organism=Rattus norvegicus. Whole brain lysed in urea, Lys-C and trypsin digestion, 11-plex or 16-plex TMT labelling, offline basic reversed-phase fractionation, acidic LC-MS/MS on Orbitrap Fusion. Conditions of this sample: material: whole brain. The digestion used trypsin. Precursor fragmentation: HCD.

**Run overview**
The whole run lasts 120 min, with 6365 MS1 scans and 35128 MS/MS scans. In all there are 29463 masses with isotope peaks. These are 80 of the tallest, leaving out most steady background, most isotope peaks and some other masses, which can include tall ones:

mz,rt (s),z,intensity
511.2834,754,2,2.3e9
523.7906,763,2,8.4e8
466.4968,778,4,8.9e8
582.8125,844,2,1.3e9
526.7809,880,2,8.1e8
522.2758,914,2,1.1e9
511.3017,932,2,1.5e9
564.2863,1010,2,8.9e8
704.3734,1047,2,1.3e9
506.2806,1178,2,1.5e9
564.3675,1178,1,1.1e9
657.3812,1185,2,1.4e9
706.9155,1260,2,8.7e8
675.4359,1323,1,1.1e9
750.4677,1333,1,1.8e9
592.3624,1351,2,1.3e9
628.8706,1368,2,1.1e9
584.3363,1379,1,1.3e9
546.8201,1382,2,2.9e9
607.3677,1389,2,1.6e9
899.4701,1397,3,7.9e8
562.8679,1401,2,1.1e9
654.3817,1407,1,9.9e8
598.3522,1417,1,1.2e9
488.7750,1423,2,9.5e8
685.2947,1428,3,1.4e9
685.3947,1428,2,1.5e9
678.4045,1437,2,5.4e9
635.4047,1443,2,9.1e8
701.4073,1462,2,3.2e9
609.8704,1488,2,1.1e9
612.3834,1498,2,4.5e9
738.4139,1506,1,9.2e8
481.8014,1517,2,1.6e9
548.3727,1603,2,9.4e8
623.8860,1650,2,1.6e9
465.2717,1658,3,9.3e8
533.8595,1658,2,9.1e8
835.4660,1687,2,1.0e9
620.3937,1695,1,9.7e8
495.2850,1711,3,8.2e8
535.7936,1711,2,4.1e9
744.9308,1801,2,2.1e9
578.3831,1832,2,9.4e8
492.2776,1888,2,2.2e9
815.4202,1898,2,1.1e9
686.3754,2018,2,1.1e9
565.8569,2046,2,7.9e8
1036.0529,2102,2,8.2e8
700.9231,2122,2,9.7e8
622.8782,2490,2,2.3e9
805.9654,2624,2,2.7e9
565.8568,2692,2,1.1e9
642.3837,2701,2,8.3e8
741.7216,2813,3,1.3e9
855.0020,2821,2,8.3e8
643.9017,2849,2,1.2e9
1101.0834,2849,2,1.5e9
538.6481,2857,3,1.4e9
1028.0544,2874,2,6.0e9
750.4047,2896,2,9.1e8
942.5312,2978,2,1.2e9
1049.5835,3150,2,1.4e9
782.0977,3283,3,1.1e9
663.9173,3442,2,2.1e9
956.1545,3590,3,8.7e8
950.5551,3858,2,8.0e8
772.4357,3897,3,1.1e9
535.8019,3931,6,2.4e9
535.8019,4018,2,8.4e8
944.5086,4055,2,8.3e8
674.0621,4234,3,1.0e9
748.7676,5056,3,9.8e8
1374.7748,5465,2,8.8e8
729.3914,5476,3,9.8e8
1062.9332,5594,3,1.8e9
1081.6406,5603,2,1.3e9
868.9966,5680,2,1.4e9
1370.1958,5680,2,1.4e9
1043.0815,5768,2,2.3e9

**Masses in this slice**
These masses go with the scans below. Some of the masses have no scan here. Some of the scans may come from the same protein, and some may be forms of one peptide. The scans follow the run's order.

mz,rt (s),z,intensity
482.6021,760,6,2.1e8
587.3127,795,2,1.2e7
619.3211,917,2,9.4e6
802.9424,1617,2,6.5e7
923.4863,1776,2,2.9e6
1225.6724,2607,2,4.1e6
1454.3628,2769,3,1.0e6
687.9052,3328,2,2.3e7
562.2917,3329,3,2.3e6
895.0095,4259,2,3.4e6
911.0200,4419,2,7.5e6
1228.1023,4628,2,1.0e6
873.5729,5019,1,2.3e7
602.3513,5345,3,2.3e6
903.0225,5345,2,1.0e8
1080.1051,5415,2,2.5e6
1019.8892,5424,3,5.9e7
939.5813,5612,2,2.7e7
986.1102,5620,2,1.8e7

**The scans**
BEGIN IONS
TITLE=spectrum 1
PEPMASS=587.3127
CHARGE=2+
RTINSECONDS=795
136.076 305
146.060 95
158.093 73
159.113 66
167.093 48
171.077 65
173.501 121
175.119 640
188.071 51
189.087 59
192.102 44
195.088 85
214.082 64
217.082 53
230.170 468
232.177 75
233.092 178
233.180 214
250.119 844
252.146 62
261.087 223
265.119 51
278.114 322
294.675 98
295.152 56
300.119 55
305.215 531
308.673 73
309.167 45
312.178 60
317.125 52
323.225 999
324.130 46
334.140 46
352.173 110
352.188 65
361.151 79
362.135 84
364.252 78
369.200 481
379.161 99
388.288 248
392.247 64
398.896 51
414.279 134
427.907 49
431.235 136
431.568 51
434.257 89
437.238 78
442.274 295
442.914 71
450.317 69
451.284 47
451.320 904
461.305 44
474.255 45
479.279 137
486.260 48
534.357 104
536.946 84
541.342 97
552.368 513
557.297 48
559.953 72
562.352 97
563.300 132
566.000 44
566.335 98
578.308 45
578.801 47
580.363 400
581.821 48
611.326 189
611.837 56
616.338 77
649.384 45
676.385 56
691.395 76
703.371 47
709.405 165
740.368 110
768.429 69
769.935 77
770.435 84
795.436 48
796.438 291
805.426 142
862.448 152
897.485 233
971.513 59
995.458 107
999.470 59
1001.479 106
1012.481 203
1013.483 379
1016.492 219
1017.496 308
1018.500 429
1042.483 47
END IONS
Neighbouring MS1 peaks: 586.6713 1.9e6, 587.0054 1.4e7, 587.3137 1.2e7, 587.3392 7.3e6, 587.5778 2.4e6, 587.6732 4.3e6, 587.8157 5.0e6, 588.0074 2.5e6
Proposed sequence: [TMTpro]-EELEGHR - 99%
Annotation:
y1 175.119
tag ion 305.215
y3 369.200
y5 611.326
b5 862.448
b4 805.426
b2 563.300
y3-17 352.173
y6 740.368
b1 434.257
y1-17 158.093
y2 312.178
y2-17 295.152
b3 676.385
precursor-17(2+) 578.801
precursor-18(2+) 578.308

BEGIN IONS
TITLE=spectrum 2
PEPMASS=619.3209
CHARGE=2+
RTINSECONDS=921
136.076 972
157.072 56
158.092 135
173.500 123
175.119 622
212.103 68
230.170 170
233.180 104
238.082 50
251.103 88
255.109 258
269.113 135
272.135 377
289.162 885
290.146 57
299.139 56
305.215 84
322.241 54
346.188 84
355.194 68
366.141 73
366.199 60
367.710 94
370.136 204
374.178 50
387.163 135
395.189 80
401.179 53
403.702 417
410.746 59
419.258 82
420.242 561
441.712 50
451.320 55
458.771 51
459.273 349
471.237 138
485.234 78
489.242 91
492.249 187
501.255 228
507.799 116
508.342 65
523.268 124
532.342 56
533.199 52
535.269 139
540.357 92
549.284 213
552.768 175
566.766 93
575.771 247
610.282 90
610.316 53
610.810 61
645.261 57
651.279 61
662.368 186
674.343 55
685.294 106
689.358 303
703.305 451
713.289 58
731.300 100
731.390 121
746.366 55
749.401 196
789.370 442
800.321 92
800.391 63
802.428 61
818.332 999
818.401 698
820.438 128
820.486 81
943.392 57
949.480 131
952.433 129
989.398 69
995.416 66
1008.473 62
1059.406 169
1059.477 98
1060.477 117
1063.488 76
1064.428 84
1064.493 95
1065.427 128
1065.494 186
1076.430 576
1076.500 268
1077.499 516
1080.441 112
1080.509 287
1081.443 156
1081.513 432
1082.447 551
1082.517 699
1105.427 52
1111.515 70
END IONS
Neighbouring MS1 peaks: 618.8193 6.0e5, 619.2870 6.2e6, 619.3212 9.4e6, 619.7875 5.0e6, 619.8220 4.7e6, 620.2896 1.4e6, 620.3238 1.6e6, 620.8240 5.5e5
Proposed sequence: [TMTpro]-DEVTAENR - 99%
Annotation:
y2 289.162
y7 818.401
y1 175.119
b1 420.242
y2-17 272.135
y6 689.358
b2 549.284
b4 749.401
y1-17 158.092
b6 949.480
b5 820.438
b4-18 731.390
y4 489.242
tag ion 305.215
y7-18 800.391
b5-18 802.428
precursor-17(2+) 610.810
y3-17 401.179
precursor-18(2+) 610.316

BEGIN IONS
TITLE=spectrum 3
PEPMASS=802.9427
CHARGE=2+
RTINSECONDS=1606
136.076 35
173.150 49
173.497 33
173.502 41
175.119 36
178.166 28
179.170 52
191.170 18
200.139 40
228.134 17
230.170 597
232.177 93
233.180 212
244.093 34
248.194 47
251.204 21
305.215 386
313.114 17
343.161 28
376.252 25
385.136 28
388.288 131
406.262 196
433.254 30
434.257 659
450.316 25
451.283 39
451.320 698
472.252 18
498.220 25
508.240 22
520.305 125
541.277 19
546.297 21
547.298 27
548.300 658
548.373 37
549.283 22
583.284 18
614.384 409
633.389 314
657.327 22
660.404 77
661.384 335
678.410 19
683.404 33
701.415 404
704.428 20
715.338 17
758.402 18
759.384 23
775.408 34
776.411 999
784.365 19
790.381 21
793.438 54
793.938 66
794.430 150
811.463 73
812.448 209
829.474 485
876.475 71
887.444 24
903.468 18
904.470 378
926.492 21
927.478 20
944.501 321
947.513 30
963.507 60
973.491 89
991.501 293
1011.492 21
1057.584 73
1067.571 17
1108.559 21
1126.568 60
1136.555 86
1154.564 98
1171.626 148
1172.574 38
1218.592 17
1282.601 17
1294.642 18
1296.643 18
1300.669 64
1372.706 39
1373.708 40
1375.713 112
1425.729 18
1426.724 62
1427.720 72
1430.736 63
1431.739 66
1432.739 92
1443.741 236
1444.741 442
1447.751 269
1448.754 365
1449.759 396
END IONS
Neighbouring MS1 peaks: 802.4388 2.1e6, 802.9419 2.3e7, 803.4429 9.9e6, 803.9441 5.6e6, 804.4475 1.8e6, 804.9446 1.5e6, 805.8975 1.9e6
Proposed sequence: [TMTpro]-ENIDQSYK[TMTpro] - 99%
Annotation:
b4 776.411
y1 451.320
b1 434.257
b2 548.300
y4 829.474
y2 614.384
y3 701.415
tag ion 305.215
b5 904.470
b3 661.384
y5 944.501
a3 633.389
b6 991.501
y4-17 812.448
a1 406.262
precursor-17(2+) 794.430
y7 1171.626
a2 520.305
b7 1154.564
b6-18 973.491
b7-18 1136.555
y4-18 811.463
y6 1057.584
a5 876.475
precursor-18(2+) 793.938
a6 963.507
a7 1126.568
internal NI-28 200.139
imm. Y 136.076
internal DQ 244.093
y3-18 683.404
internal NID 343.161
b5-17 887.444
b4-17 759.384
y5-18 926.492
y5-17 927.478
b4-18 758.402
internal NI 228.134

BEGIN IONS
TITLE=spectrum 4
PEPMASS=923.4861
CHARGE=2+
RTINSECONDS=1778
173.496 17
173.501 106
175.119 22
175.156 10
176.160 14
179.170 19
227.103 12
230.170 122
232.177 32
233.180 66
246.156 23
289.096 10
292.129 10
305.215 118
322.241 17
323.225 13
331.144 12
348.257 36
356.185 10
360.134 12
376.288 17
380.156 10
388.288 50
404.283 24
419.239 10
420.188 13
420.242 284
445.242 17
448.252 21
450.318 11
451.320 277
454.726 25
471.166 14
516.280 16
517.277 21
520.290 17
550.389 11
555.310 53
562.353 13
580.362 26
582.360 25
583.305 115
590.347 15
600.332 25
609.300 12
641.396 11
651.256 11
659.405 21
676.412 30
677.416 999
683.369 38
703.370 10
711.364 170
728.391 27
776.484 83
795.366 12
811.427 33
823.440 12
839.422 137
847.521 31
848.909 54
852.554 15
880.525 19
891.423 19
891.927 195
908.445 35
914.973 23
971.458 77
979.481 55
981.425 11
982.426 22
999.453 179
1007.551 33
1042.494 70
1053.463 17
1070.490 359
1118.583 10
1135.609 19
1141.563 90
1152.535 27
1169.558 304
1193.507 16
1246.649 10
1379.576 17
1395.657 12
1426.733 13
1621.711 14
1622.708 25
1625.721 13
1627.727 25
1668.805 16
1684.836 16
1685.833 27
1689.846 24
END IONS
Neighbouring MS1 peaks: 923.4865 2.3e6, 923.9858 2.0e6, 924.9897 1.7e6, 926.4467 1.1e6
Proposed sequence: [TMTpro]-DYQQC[Carbamidomethyl]AVPEK[TMTpro] - 99%
Annotation:
y3 677.416
b6 1070.490
b7 1169.558
b1 420.242
y1 451.320
b5 999.453
b3 711.364
b4 839.422
tag ion 305.215
b2 583.305
a7 1141.563
y4 776.484
a5 971.458
a6 1042.494
a2 555.310
a3 683.369
a4 811.427
y6 1007.551
y5 847.521
b7-17 1152.535
y2 580.362
precursor-17(2+) 914.973
b5-17 982.426
y3-18 659.405
y7 1135.609
b6-17 1053.463
y2-18 562.353
internal YQQ 420.188
y9 1426.733
internal PE 227.103
b9 1395.657
internal QC[Carbamidomethyl]A 360.134
internal C[Carbamidomethyl]AV 331.144
y8-17 1246.649
y7-17 1118.583
internal YQ 292.129
internal QC[Carbamidomethyl] 289.096

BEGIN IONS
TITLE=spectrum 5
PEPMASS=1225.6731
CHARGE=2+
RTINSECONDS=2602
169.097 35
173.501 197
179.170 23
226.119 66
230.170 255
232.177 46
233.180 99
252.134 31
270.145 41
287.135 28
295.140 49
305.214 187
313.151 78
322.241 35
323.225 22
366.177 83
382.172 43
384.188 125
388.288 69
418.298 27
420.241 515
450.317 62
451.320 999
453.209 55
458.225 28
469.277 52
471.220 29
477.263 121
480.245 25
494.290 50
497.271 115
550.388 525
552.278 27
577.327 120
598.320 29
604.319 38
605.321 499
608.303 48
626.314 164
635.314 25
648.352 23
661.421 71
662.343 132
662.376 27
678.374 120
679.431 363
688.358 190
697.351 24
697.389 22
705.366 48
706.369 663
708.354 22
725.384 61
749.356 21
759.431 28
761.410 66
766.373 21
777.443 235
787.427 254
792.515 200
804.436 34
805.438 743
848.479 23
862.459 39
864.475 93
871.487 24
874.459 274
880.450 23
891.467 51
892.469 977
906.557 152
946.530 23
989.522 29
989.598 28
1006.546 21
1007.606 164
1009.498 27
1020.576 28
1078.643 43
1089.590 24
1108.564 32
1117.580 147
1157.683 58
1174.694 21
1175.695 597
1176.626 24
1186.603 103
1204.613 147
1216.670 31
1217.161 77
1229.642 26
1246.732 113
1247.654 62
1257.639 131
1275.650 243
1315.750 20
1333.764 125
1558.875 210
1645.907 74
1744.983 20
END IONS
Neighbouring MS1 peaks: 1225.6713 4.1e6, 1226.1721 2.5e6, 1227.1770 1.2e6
Proposed sequence: [TMTpro]-DGQTVSPQSAPATNLEVK[TMTpro] - 99%
Annotation:
y1 451.320
b6 892.469
b5 805.438
b4 706.369
y8 1175.695
y2 550.388
b1 420.241
b3 605.321
y3 679.431
b6-18 874.459
b5-18 787.427
b10 1275.650
a5 777.443
y12 1558.875
y4 792.515
b4-18 688.358
tag ion 305.214
internal PATNLE 626.314
y6 1007.606
y5 906.557
b8 1117.580
b9 1204.613
b10-18 1257.639
internal PQSA 384.188
y10 1333.764
b2 477.263
a3 577.327
a4 678.374
internal PATNL 497.271
y9 1246.732
b9-18 1186.603
y14-17(2+) 864.475
internal SPQ 313.151
precursor-17(2+) 1217.161
y13 1645.907
y3-18 661.421
internal PQ 226.119
a10 1247.654
y8-18 1157.683
internal SPQ-18 295.140
y7 1078.643
internal PAT 270.145
internal AP 169.097
precursor-18(2+) 1216.670
internal PAT-18 252.134
b7 989.522
internal TNLE 458.225
internal GQT 287.135
y6-18 989.598
internal PQSAPA 552.278
a8 1089.590
y14 1744.983
y10-18 1315.750

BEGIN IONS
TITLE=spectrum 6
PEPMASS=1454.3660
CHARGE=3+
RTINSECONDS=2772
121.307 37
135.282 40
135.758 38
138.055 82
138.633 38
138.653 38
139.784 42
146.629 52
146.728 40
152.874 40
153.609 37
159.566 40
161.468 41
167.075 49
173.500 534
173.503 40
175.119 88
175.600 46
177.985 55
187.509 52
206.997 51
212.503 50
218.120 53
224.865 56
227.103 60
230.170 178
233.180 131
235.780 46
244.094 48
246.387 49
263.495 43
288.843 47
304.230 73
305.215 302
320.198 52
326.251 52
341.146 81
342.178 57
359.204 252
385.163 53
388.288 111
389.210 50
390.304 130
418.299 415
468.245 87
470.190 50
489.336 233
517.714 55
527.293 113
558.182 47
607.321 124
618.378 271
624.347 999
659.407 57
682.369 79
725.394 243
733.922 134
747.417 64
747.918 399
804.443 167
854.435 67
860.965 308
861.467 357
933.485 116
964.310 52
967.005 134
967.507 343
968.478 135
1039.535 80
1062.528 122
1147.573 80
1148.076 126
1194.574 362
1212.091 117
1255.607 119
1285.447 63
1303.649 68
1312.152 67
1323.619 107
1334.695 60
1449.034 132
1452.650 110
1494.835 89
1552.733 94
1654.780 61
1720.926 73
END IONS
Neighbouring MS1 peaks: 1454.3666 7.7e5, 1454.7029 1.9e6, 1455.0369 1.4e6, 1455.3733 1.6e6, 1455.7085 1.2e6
Proposed sequence: [TMTpro]-LAEGEEEK[TMTpro]PEPDGSSEESISTVEEPENETPPAPSR - 99%
Annotation:
y6 624.347
b1 418.299
b8(2+) 747.918
y11 1194.574
b10(2+) iso1 861.467
b10(2+) 860.965
tag ion 305.215
b3 618.378
y3 359.204
y7 725.394
b2 489.336
b5 804.443
y9 968.478
b12(2+) 967.005
a1 390.304
y6-17 607.321
b7 1062.528
b6 933.485
y5 527.293
y13 1452.650
y12 1323.619
b8 1494.835
y1 175.119
internal PEN 341.146
b10 1720.926
y8 854.435
internal PE 227.103
internal EK[TMTpro]P 659.407
y3-17 342.178
internal EPEN 470.190
internal EN 244.094

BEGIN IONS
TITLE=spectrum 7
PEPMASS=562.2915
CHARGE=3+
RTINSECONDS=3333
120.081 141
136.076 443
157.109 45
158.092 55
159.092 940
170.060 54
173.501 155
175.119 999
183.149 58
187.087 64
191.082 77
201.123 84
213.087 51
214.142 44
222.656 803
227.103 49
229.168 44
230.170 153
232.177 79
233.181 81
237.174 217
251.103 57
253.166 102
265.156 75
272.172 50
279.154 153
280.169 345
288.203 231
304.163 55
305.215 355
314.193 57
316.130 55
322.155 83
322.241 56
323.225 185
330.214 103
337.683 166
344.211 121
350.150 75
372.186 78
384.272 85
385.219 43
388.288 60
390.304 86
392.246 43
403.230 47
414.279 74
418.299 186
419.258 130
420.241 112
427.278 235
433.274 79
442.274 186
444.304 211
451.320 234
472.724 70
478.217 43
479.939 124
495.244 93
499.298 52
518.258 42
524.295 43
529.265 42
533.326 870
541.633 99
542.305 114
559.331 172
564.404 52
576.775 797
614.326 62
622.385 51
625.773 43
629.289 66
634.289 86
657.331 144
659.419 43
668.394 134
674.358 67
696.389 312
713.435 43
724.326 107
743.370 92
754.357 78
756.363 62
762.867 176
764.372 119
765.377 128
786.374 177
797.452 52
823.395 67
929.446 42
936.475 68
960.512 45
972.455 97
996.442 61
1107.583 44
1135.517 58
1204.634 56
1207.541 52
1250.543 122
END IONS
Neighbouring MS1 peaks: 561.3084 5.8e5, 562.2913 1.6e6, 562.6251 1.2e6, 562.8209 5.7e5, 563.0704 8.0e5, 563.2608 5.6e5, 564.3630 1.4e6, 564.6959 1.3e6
Proposed sequence: [TMTpro]-LDYWEDDLRR - 99%
Annotation:
y1 175.119
imm. W 159.092
b2 533.326
y3(2+) 222.656
y8(2+) 576.775
imm. Y 136.076
tag ion 305.215
y4(2+) 280.169
b3 696.389
y3-17 427.278
y3 444.304
b1 418.299
y6-17 786.374
y4 559.331
y5(2+) 337.683
y5-17 657.331
a3 668.394
y9-17 1250.543
y4-17 542.305
y7-17 972.455
y7(2+) 495.244
a1 390.304
y9(2+) 634.289
internal YW-28 322.155
internal YW 350.150
y5 674.358
y8-17 1135.517
y2-17 314.193
internal WE 316.130
y1-17 158.092
y1-18 157.109
y3-17(2+) 214.142
y9-17(2+) 625.773
internal DLR 385.219

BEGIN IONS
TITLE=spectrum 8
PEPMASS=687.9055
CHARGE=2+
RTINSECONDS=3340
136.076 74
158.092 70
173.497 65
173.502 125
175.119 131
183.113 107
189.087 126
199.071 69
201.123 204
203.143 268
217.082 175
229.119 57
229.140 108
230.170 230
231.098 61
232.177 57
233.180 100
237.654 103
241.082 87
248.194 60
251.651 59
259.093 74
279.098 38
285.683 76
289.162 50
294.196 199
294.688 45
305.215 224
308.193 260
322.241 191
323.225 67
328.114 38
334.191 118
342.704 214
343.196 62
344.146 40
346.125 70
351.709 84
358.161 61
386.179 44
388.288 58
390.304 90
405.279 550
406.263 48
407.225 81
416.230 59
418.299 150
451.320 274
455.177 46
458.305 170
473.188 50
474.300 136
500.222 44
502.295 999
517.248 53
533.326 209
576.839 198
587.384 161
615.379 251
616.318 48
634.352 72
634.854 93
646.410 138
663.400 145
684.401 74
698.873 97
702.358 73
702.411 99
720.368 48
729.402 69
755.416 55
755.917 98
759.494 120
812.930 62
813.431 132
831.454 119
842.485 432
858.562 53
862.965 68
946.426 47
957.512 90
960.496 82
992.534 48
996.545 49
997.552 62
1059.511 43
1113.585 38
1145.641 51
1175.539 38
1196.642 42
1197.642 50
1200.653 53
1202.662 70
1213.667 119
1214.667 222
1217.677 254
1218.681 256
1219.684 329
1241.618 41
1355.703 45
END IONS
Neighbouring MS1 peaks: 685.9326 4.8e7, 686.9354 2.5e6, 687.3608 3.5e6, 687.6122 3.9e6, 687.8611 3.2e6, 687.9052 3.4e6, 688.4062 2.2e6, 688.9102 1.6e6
Proposed sequence: [TMTpro]-IDILVNNGGR - 90%
Annotation:
y8 842.485
tag ion 305.215
b2 533.326
b1 418.299
b3 646.410
y1 175.119
b4 759.494
y9 957.512
a1 390.304
y1-17 158.092
y7 729.402
y5 517.248
b5 858.562
y3 289.162
y6 616.318
y4-17 386.179
y5-17 500.222

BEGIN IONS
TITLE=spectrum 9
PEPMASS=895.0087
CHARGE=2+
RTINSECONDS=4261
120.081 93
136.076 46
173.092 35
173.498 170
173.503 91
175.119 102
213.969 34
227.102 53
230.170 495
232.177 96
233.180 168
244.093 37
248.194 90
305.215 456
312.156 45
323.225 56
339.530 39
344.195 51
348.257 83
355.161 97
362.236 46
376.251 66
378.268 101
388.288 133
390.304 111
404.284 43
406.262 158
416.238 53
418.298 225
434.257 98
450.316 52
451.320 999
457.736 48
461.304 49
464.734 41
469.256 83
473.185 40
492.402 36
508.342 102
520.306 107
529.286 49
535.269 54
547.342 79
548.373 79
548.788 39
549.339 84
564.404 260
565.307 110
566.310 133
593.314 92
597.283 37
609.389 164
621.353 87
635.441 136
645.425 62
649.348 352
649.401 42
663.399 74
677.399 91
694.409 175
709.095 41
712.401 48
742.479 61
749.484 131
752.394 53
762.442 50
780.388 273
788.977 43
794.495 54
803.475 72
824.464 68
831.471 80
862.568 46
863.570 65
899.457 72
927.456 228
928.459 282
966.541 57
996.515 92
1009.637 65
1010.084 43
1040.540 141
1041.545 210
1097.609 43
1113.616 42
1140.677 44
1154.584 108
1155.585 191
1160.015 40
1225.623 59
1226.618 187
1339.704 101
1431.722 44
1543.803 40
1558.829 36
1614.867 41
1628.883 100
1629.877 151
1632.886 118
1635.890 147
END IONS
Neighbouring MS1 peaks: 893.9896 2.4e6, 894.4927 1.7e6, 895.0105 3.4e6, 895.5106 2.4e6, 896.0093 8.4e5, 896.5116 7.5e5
Proposed sequence: [TMTpro]-TNEMFINAIK[TMTpro] - 99%
Annotation:
y1 451.320
tag ion 305.215
b3 649.348
b4 780.388
y2 564.404
b5 927.456
b1 406.262
b6 1040.540
y3 635.441
y4 749.484
b7 1154.584
b2 520.306
a1 378.268
imm. F 120.081
a3 621.353
a5 899.457
y6 1009.637
b8 1225.623
a4 752.394
y5 862.568
y7 1140.677

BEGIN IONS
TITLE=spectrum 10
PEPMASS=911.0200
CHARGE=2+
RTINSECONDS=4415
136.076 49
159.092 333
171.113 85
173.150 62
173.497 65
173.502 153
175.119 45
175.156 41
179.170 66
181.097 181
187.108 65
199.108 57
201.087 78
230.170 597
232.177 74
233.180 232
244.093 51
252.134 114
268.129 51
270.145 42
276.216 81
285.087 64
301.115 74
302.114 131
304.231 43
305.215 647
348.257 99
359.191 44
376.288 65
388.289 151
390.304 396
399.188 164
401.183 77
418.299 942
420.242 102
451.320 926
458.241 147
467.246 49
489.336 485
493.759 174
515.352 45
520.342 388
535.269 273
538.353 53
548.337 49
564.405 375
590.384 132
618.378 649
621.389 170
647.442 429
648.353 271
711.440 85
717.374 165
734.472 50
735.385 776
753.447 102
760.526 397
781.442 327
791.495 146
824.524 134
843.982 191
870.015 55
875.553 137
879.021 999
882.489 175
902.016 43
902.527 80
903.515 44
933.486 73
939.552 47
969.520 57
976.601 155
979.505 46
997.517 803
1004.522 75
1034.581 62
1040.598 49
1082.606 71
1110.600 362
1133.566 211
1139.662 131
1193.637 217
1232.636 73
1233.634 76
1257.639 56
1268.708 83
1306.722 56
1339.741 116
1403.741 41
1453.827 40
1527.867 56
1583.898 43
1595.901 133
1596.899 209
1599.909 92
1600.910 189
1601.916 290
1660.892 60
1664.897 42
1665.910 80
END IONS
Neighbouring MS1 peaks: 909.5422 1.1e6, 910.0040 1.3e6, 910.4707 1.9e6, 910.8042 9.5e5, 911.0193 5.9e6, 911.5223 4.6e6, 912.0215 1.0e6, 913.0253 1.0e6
Proposed sequence: [TMTpro]-LAEYTDLM[Oxidation]LK[TMTpro] - 99%
Annotation:
precursor-64(2+) 879.021
b1 418.299
y1 451.320
b6 997.517
b3 618.378
tag ion 305.215
b2 489.336
y3-64 647.442
y4-64 760.526
a1 390.304
y2 564.405
b7 1110.600
b4 781.442
b8-64 1193.637
b5 882.489
y6-64 976.601
y5-64 875.553
y4 824.524
a3 590.384
y7-64 1139.662
y9-64 1339.741
a4 753.447
y3 711.440
y8-64 1268.708
a7 1082.606
a6 969.520
b9-64 1306.722
b8 1257.639
imm. Y 136.076
y6 1040.598
y5 939.552
b6-18 979.505
precursor-18(2+) 902.016
y9 1403.741

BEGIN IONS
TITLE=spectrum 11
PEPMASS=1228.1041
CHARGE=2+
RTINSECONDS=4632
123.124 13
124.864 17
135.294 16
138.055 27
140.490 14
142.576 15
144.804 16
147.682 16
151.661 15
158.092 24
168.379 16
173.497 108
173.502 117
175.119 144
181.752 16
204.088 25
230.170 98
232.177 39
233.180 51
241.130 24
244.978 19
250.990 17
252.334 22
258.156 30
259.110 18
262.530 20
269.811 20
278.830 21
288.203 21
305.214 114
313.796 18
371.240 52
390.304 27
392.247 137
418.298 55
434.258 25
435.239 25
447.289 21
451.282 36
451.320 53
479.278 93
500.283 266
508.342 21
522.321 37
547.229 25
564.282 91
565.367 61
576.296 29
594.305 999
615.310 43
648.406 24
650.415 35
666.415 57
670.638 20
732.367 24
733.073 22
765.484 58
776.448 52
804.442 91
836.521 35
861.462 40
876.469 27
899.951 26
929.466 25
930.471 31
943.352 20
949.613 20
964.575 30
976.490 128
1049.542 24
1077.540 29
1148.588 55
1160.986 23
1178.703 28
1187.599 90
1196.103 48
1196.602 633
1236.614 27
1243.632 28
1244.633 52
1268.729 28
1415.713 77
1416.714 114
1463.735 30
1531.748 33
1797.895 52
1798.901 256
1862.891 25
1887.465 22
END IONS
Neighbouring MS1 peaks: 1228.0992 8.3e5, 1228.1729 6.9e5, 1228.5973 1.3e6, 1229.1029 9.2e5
Proposed sequence: [TMTpro]-SSDPLGDTASNLGSAVDELM[Oxidation]R - 98%
Annotation:
b3 594.305
y4-64 500.283
y1 175.119
b1 392.247
b7 976.490
y14-64 iso1 1416.714
tag ion 305.214
b2 479.278
b5 804.442
y4 564.282
y14-64 1415.713
a5 776.448
y3-64 371.240
y18-64 1797.895
precursor-64(2+) 1196.103
y5-64 615.310
b6 861.462
a2 451.282
y2-64 258.156
b3-18 576.296
b8 1077.540
y12-64 1243.632
y3 435.239
y9-64 929.466
a8 1049.542
y1-17 158.092

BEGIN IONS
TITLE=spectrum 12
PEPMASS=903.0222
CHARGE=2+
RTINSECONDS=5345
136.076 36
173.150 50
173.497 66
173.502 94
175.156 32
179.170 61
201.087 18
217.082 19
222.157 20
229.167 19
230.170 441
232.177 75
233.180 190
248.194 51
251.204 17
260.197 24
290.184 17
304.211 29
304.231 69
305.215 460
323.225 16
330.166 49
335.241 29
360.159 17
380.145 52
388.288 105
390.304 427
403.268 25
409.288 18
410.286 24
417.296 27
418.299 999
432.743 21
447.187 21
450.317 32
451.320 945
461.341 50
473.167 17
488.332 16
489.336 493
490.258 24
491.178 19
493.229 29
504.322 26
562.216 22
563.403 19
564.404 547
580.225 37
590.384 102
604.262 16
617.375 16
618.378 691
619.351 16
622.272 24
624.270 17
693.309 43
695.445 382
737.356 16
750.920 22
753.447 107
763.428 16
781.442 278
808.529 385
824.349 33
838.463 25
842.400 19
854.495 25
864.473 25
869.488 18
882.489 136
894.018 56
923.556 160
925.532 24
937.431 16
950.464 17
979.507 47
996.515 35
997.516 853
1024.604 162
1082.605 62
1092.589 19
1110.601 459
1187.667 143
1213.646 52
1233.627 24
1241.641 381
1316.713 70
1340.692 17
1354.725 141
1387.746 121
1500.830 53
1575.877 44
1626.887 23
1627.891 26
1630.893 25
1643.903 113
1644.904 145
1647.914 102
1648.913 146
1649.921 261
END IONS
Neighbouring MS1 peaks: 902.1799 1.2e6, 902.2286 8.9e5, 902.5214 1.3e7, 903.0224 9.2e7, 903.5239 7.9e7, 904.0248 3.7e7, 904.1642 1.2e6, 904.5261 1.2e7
Compared with scan 10, this peptide measures about 16.00 Da lighter. Recurring here: scan 10's b2, b3, b4, b5, b6, b7, y1 and y2. Shifted by that mass: that scan's b8 to 1241.641, y3 to 695.445, y4 to 808.529, y5 to 923.556, y6 to 1024.604.
Proposed sequence: [TMTpro]-LAEYTDLMLK[TMTpro] - 99%
Annotation:
b1 418.299
y1 451.320
b6 997.516
b3 618.378
y2 564.404
b2 489.336
tag ion 305.215
b7 1110.601
a1 390.304
y4 808.529
y3 695.445
b8 1241.641
b4 781.442
y6 1024.604
y5 923.556
y7 1187.667
b9 1354.725
b5 882.489
y9 1387.746
a4 753.447
a3 590.384
y8 1316.713
a7 1082.605
precursor-18(2+) 894.018
a8 1213.646
internal YTD 380.145
a2 461.341
internal TDL 330.166
b6-18 979.507
imm. Y 136.076
internal YTDL 493.229
a5 854.495
b5-18 864.473
b7-18 1092.589
internal TD 217.082
internal AE 201.087
internal DLM 360.159
b4-18 763.428

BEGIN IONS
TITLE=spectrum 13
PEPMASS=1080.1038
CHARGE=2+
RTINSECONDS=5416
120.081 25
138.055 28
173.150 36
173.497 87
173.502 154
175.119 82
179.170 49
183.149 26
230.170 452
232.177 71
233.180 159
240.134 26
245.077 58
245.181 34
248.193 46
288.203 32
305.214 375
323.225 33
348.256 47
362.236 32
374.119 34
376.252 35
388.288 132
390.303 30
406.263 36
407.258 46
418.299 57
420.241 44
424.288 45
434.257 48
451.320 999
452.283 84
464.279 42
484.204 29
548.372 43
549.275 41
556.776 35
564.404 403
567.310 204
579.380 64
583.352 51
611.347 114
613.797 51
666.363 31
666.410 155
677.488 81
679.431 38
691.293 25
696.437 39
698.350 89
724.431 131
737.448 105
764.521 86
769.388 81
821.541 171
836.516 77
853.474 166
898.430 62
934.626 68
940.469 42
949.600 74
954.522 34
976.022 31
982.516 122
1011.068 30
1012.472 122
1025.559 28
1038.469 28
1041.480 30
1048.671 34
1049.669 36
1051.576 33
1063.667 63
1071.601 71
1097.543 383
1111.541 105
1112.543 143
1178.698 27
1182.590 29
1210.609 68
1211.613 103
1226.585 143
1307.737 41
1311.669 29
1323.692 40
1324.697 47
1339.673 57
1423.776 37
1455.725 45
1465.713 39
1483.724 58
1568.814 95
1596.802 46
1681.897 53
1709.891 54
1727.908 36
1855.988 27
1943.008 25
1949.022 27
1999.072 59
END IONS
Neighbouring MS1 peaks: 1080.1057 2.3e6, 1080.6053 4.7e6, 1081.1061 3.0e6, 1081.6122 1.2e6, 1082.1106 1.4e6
Proposed sequence: [TMTpro]-FDMAENVVIVASQK[TMTpro] - 99%
Annotation:
y1 451.320
tag ion 305.214
b2 567.310
y3 666.410
b7 iso1 1112.543
b6 1012.472
b7 1111.541
y4 737.448
b3 698.350
b1 452.283
b4 769.388
y5 836.516
y6 949.600
precursor-17(2+) 1071.601
b8 1210.609
y2 579.380
b5 898.430
b9 iso1 1324.697
a1 424.288
b9 1323.692
y7 iso1 1049.669
y7 1048.671
imm. F 120.081

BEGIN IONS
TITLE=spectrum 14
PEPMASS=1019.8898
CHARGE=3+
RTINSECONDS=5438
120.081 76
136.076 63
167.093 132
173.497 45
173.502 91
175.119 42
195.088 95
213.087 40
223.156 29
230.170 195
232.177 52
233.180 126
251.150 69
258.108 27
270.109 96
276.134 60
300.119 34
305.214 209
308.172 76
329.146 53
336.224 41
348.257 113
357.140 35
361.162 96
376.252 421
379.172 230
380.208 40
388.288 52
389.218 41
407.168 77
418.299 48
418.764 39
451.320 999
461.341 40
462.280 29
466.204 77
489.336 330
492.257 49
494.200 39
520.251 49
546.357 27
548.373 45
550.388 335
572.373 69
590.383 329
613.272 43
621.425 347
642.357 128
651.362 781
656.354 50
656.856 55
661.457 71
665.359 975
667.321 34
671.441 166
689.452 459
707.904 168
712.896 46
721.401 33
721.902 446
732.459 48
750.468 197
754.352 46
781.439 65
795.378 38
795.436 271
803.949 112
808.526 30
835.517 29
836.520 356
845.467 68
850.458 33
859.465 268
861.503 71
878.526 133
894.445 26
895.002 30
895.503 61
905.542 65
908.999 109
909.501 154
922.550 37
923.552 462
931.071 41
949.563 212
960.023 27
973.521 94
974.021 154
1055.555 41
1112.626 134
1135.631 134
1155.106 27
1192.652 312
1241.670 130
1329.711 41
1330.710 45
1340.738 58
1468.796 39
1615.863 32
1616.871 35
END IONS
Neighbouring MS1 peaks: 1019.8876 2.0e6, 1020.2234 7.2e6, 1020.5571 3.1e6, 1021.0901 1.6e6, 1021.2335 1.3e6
Proposed sequence: [TMTpro]-AITVFSPDGHLFQVEYAQEAVK[TMTpro] - 99%
Annotation:
y1 451.320
b10(2+) 665.359
b6 923.552
b4 689.452
b11(2+) 721.902
b1 376.252
b5 836.520
y3 621.425
y2 550.388
b2 489.336
b3 590.383
b9 1192.652
b12(2+) 795.436
b13(2+) 859.465
y6 949.563
tag ion 305.214
y4 750.468
b4-18 671.441
b14(2+) iso1 909.501
b15(2+) iso1 974.021
y7 1112.626
b8 1135.631
y5 878.526
internal GH-28 167.093
y8 1241.670
a1 348.257
b14(2+) 908.999
internal PDG 270.109
internal GH 195.088
b15(2+) 973.521
internal PDGH 407.168
internal GHL 308.172
imm. F 120.081
a4 661.457
y5-17 861.503
b3-18 572.373
internal HL 251.150
b6-18 905.542
imm. Y 136.076
internal FQ 276.134
y9 1340.738
b10-18(2+) iso1 656.856
internal AQE 329.146
b10-18(2+) 656.354
internal PDGHL 520.251
y4-18 732.459
b11-18(2+) 712.896
b10 iso1 1330.710
b10 1329.711
internal LFQ 389.218
a2 461.341
internal PD 213.087
y10 1468.796
y11 iso1 1616.871
internal SPDG 357.140
internal PDGHLF 667.321
internal SPD 300.119
b13-18(2+) 850.458
y11 1615.863
a5 808.526
internal HL-28 223.156
internal QE 258.108

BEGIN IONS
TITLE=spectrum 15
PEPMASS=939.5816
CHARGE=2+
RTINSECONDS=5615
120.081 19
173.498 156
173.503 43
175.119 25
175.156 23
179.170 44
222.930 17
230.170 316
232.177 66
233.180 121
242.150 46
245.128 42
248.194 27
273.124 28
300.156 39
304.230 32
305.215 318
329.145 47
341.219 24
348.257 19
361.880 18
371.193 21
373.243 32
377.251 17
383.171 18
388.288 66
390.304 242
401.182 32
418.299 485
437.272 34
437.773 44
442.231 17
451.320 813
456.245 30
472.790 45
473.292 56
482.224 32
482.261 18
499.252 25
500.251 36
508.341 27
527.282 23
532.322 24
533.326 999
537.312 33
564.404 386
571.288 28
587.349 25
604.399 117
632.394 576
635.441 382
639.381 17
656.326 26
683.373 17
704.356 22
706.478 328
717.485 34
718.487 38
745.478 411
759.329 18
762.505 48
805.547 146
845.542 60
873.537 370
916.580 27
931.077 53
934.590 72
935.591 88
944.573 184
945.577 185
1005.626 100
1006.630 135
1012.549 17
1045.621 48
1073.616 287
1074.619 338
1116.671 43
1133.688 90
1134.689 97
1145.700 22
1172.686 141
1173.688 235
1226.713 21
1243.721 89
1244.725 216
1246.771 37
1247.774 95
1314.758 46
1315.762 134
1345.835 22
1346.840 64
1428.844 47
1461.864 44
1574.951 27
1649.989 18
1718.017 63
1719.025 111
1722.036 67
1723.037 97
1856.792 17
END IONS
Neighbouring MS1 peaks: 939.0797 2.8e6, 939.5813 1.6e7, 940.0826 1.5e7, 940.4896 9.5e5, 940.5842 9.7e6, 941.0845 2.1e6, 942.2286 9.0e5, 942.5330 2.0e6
Proposed sequence: [TMTpro]-IDVLQAEVAALK[TMTpro] - 99%
Annotation:
b2 533.326
y1 451.320
b3 632.394
b1 418.299
b4 745.478
y2 564.404
y3 635.441
b5 873.537
b7 iso1 1074.619
y4 706.478
tag ion 305.215
b7 1073.616
a1 390.304
b6 iso1 945.577
b6 944.573
y5 805.547
b8 1172.686
a3 604.399
y7 1005.626
y8 iso1 1134.689
y8 1133.688
b9 1243.721
y6 934.590
a5 845.542
precursor-17(2+) 931.077
a7 1045.621
internal QAE 329.145
b10 1314.758
internal LQ 242.150
internal AEV 300.156
y9 1246.771
a4 717.485
internal DVLQ 456.245
y6-18 916.580
internal VLQ 341.219
y10 1345.835
internal AEVA 371.193
internal LQAE 442.231

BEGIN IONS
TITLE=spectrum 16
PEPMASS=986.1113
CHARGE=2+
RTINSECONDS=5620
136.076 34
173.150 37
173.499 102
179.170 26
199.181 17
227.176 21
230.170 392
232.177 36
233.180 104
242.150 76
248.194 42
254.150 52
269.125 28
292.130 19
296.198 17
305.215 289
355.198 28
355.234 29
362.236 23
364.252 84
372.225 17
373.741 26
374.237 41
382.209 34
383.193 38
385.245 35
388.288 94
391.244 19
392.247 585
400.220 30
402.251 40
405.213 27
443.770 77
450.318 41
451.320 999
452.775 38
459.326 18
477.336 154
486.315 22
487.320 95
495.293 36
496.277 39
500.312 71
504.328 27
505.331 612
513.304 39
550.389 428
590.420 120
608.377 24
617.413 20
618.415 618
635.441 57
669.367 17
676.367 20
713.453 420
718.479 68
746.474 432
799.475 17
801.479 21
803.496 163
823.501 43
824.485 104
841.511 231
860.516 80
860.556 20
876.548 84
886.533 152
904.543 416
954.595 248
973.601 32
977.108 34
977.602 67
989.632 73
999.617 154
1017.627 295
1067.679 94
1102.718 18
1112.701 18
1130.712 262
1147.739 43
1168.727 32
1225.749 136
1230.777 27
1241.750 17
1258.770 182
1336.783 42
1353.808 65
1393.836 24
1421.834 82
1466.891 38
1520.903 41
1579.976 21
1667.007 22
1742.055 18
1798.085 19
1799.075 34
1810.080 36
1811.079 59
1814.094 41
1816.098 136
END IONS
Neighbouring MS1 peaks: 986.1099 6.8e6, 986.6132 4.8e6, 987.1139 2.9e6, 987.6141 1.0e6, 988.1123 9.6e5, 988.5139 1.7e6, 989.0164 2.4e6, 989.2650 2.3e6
Proposed sequence: [TMTpro]-SLLQGTILQYVK[TMTpro] - 99%
Annotation:
y1 451.320
b3 618.415
b2 505.331
b1 392.247
b4 746.474
y2 550.389
y3 713.453
b6 904.543
b7 1017.627
tag ion 305.215
b8 1130.712
y5 954.595
y4 841.511
b9 1258.770
b5 803.496
a2 477.336
b7-18 999.617
b6-18 886.533
y8 1225.749
a3 590.420
y4-17 824.485
b2-18 487.320
y6 1067.679
a6 876.548
a1 364.252
b10 1421.834
internal LQ 242.150
a7 989.632
a4 718.479
precursor-17(2+) 977.602
y9 1353.808
y4-18 823.501
y9-17 1336.783
b11 1520.903
y10 1466.891
internal GTIL 385.245
precursor-18(2+) 977.108
imm. Y 136.076
y7 1168.727
internal LQGT 400.220
internal LLQ 355.234
internal LQY 405.213
a9 1230.777
a10 1393.836
internal LL 227.176
y11 1579.976
internal QY 292.130
a8 1102.718
b8-18 1112.701
b9-17 1241.750
internal LL-28 199.181

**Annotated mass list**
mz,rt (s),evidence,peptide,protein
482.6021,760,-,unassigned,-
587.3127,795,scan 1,[TMTpro]-EELEGHR,Slc4a8
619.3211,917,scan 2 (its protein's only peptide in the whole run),[TMTpro]-DEVTAENR,Ucma (rests on one peptide)
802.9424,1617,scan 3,[TMTpro]-ENIDQSYK[TMTpro],Dhrs7
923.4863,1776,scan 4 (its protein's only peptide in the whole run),[TMTpro]-DYQQC[Carbamidomethyl]AVPEK[TMTpro],Stambpl1 (rests on one peptide)
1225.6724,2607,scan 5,[TMTpro]-DGQTVSPQSAPATNLEVK[TMTpro],Slc4a8
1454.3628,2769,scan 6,[TMTpro]-LAEGEEEK[TMTpro]PEPDGSSEESISTVEEPENETPPAPSR,Hp1bp3
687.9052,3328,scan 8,[TMTpro]-IDILVNNGGR,Dhrs7
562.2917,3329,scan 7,[TMTpro]-LDYWEDDLRR,Nbea
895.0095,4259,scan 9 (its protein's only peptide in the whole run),[TMTpro]-TNEMFINAIK[TMTpro],Arfgef1 (rests on one peptide)
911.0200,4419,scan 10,[TMTpro]-LAEYTDLM[Oxidation]LK[TMTpro],Calb1
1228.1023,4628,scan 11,[TMTpro]-SSDPLGDTASNLGSAVDELM[Oxidation]R,Huwe1
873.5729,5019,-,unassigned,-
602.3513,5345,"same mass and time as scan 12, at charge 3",[TMTpro]-LAEYTDLMLK[TMTpro],Calb1
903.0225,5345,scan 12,[TMTpro]-LAEYTDLMLK[TMTpro],Calb1
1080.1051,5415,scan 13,[TMTpro]-FDMAENVVIVASQK[TMTpro],Huwe1
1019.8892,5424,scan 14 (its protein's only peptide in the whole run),[TMTpro]-AITVFSPDGHLFQVEYAQEAVK[TMTpro],Psma7 (rests on one peptide)
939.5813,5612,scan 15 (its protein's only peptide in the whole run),[TMTpro]-IDVLQAEVAALK[TMTpro],Rab3ip (rests on one peptide)
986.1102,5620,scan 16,[TMTpro]-SLLQGTILQYVK[TMTpro],Cyfip2

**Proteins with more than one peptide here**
- Scans 1 and 5: 2 peptides of Electroneutral sodium bicarbonate exchanger 1 (Slc4a8, Q6RVG2). These scans cover residues 39-45 and 254-271 of its 1092 residues.
- Scans 3 and 8: 2 peptides of Dehydrogenase/reductase 7 (Dhrs7, D4A0T8). These scans cover residues 132-141 and 256-263 of its 338 residues.
- Scans 11 and 13: 2 peptides of E3 ubiquitin-protein ligase HUWE1 (Huwe1, P51593). These scans cover residues 724-744 and 3762-3775 of its 4454 residues.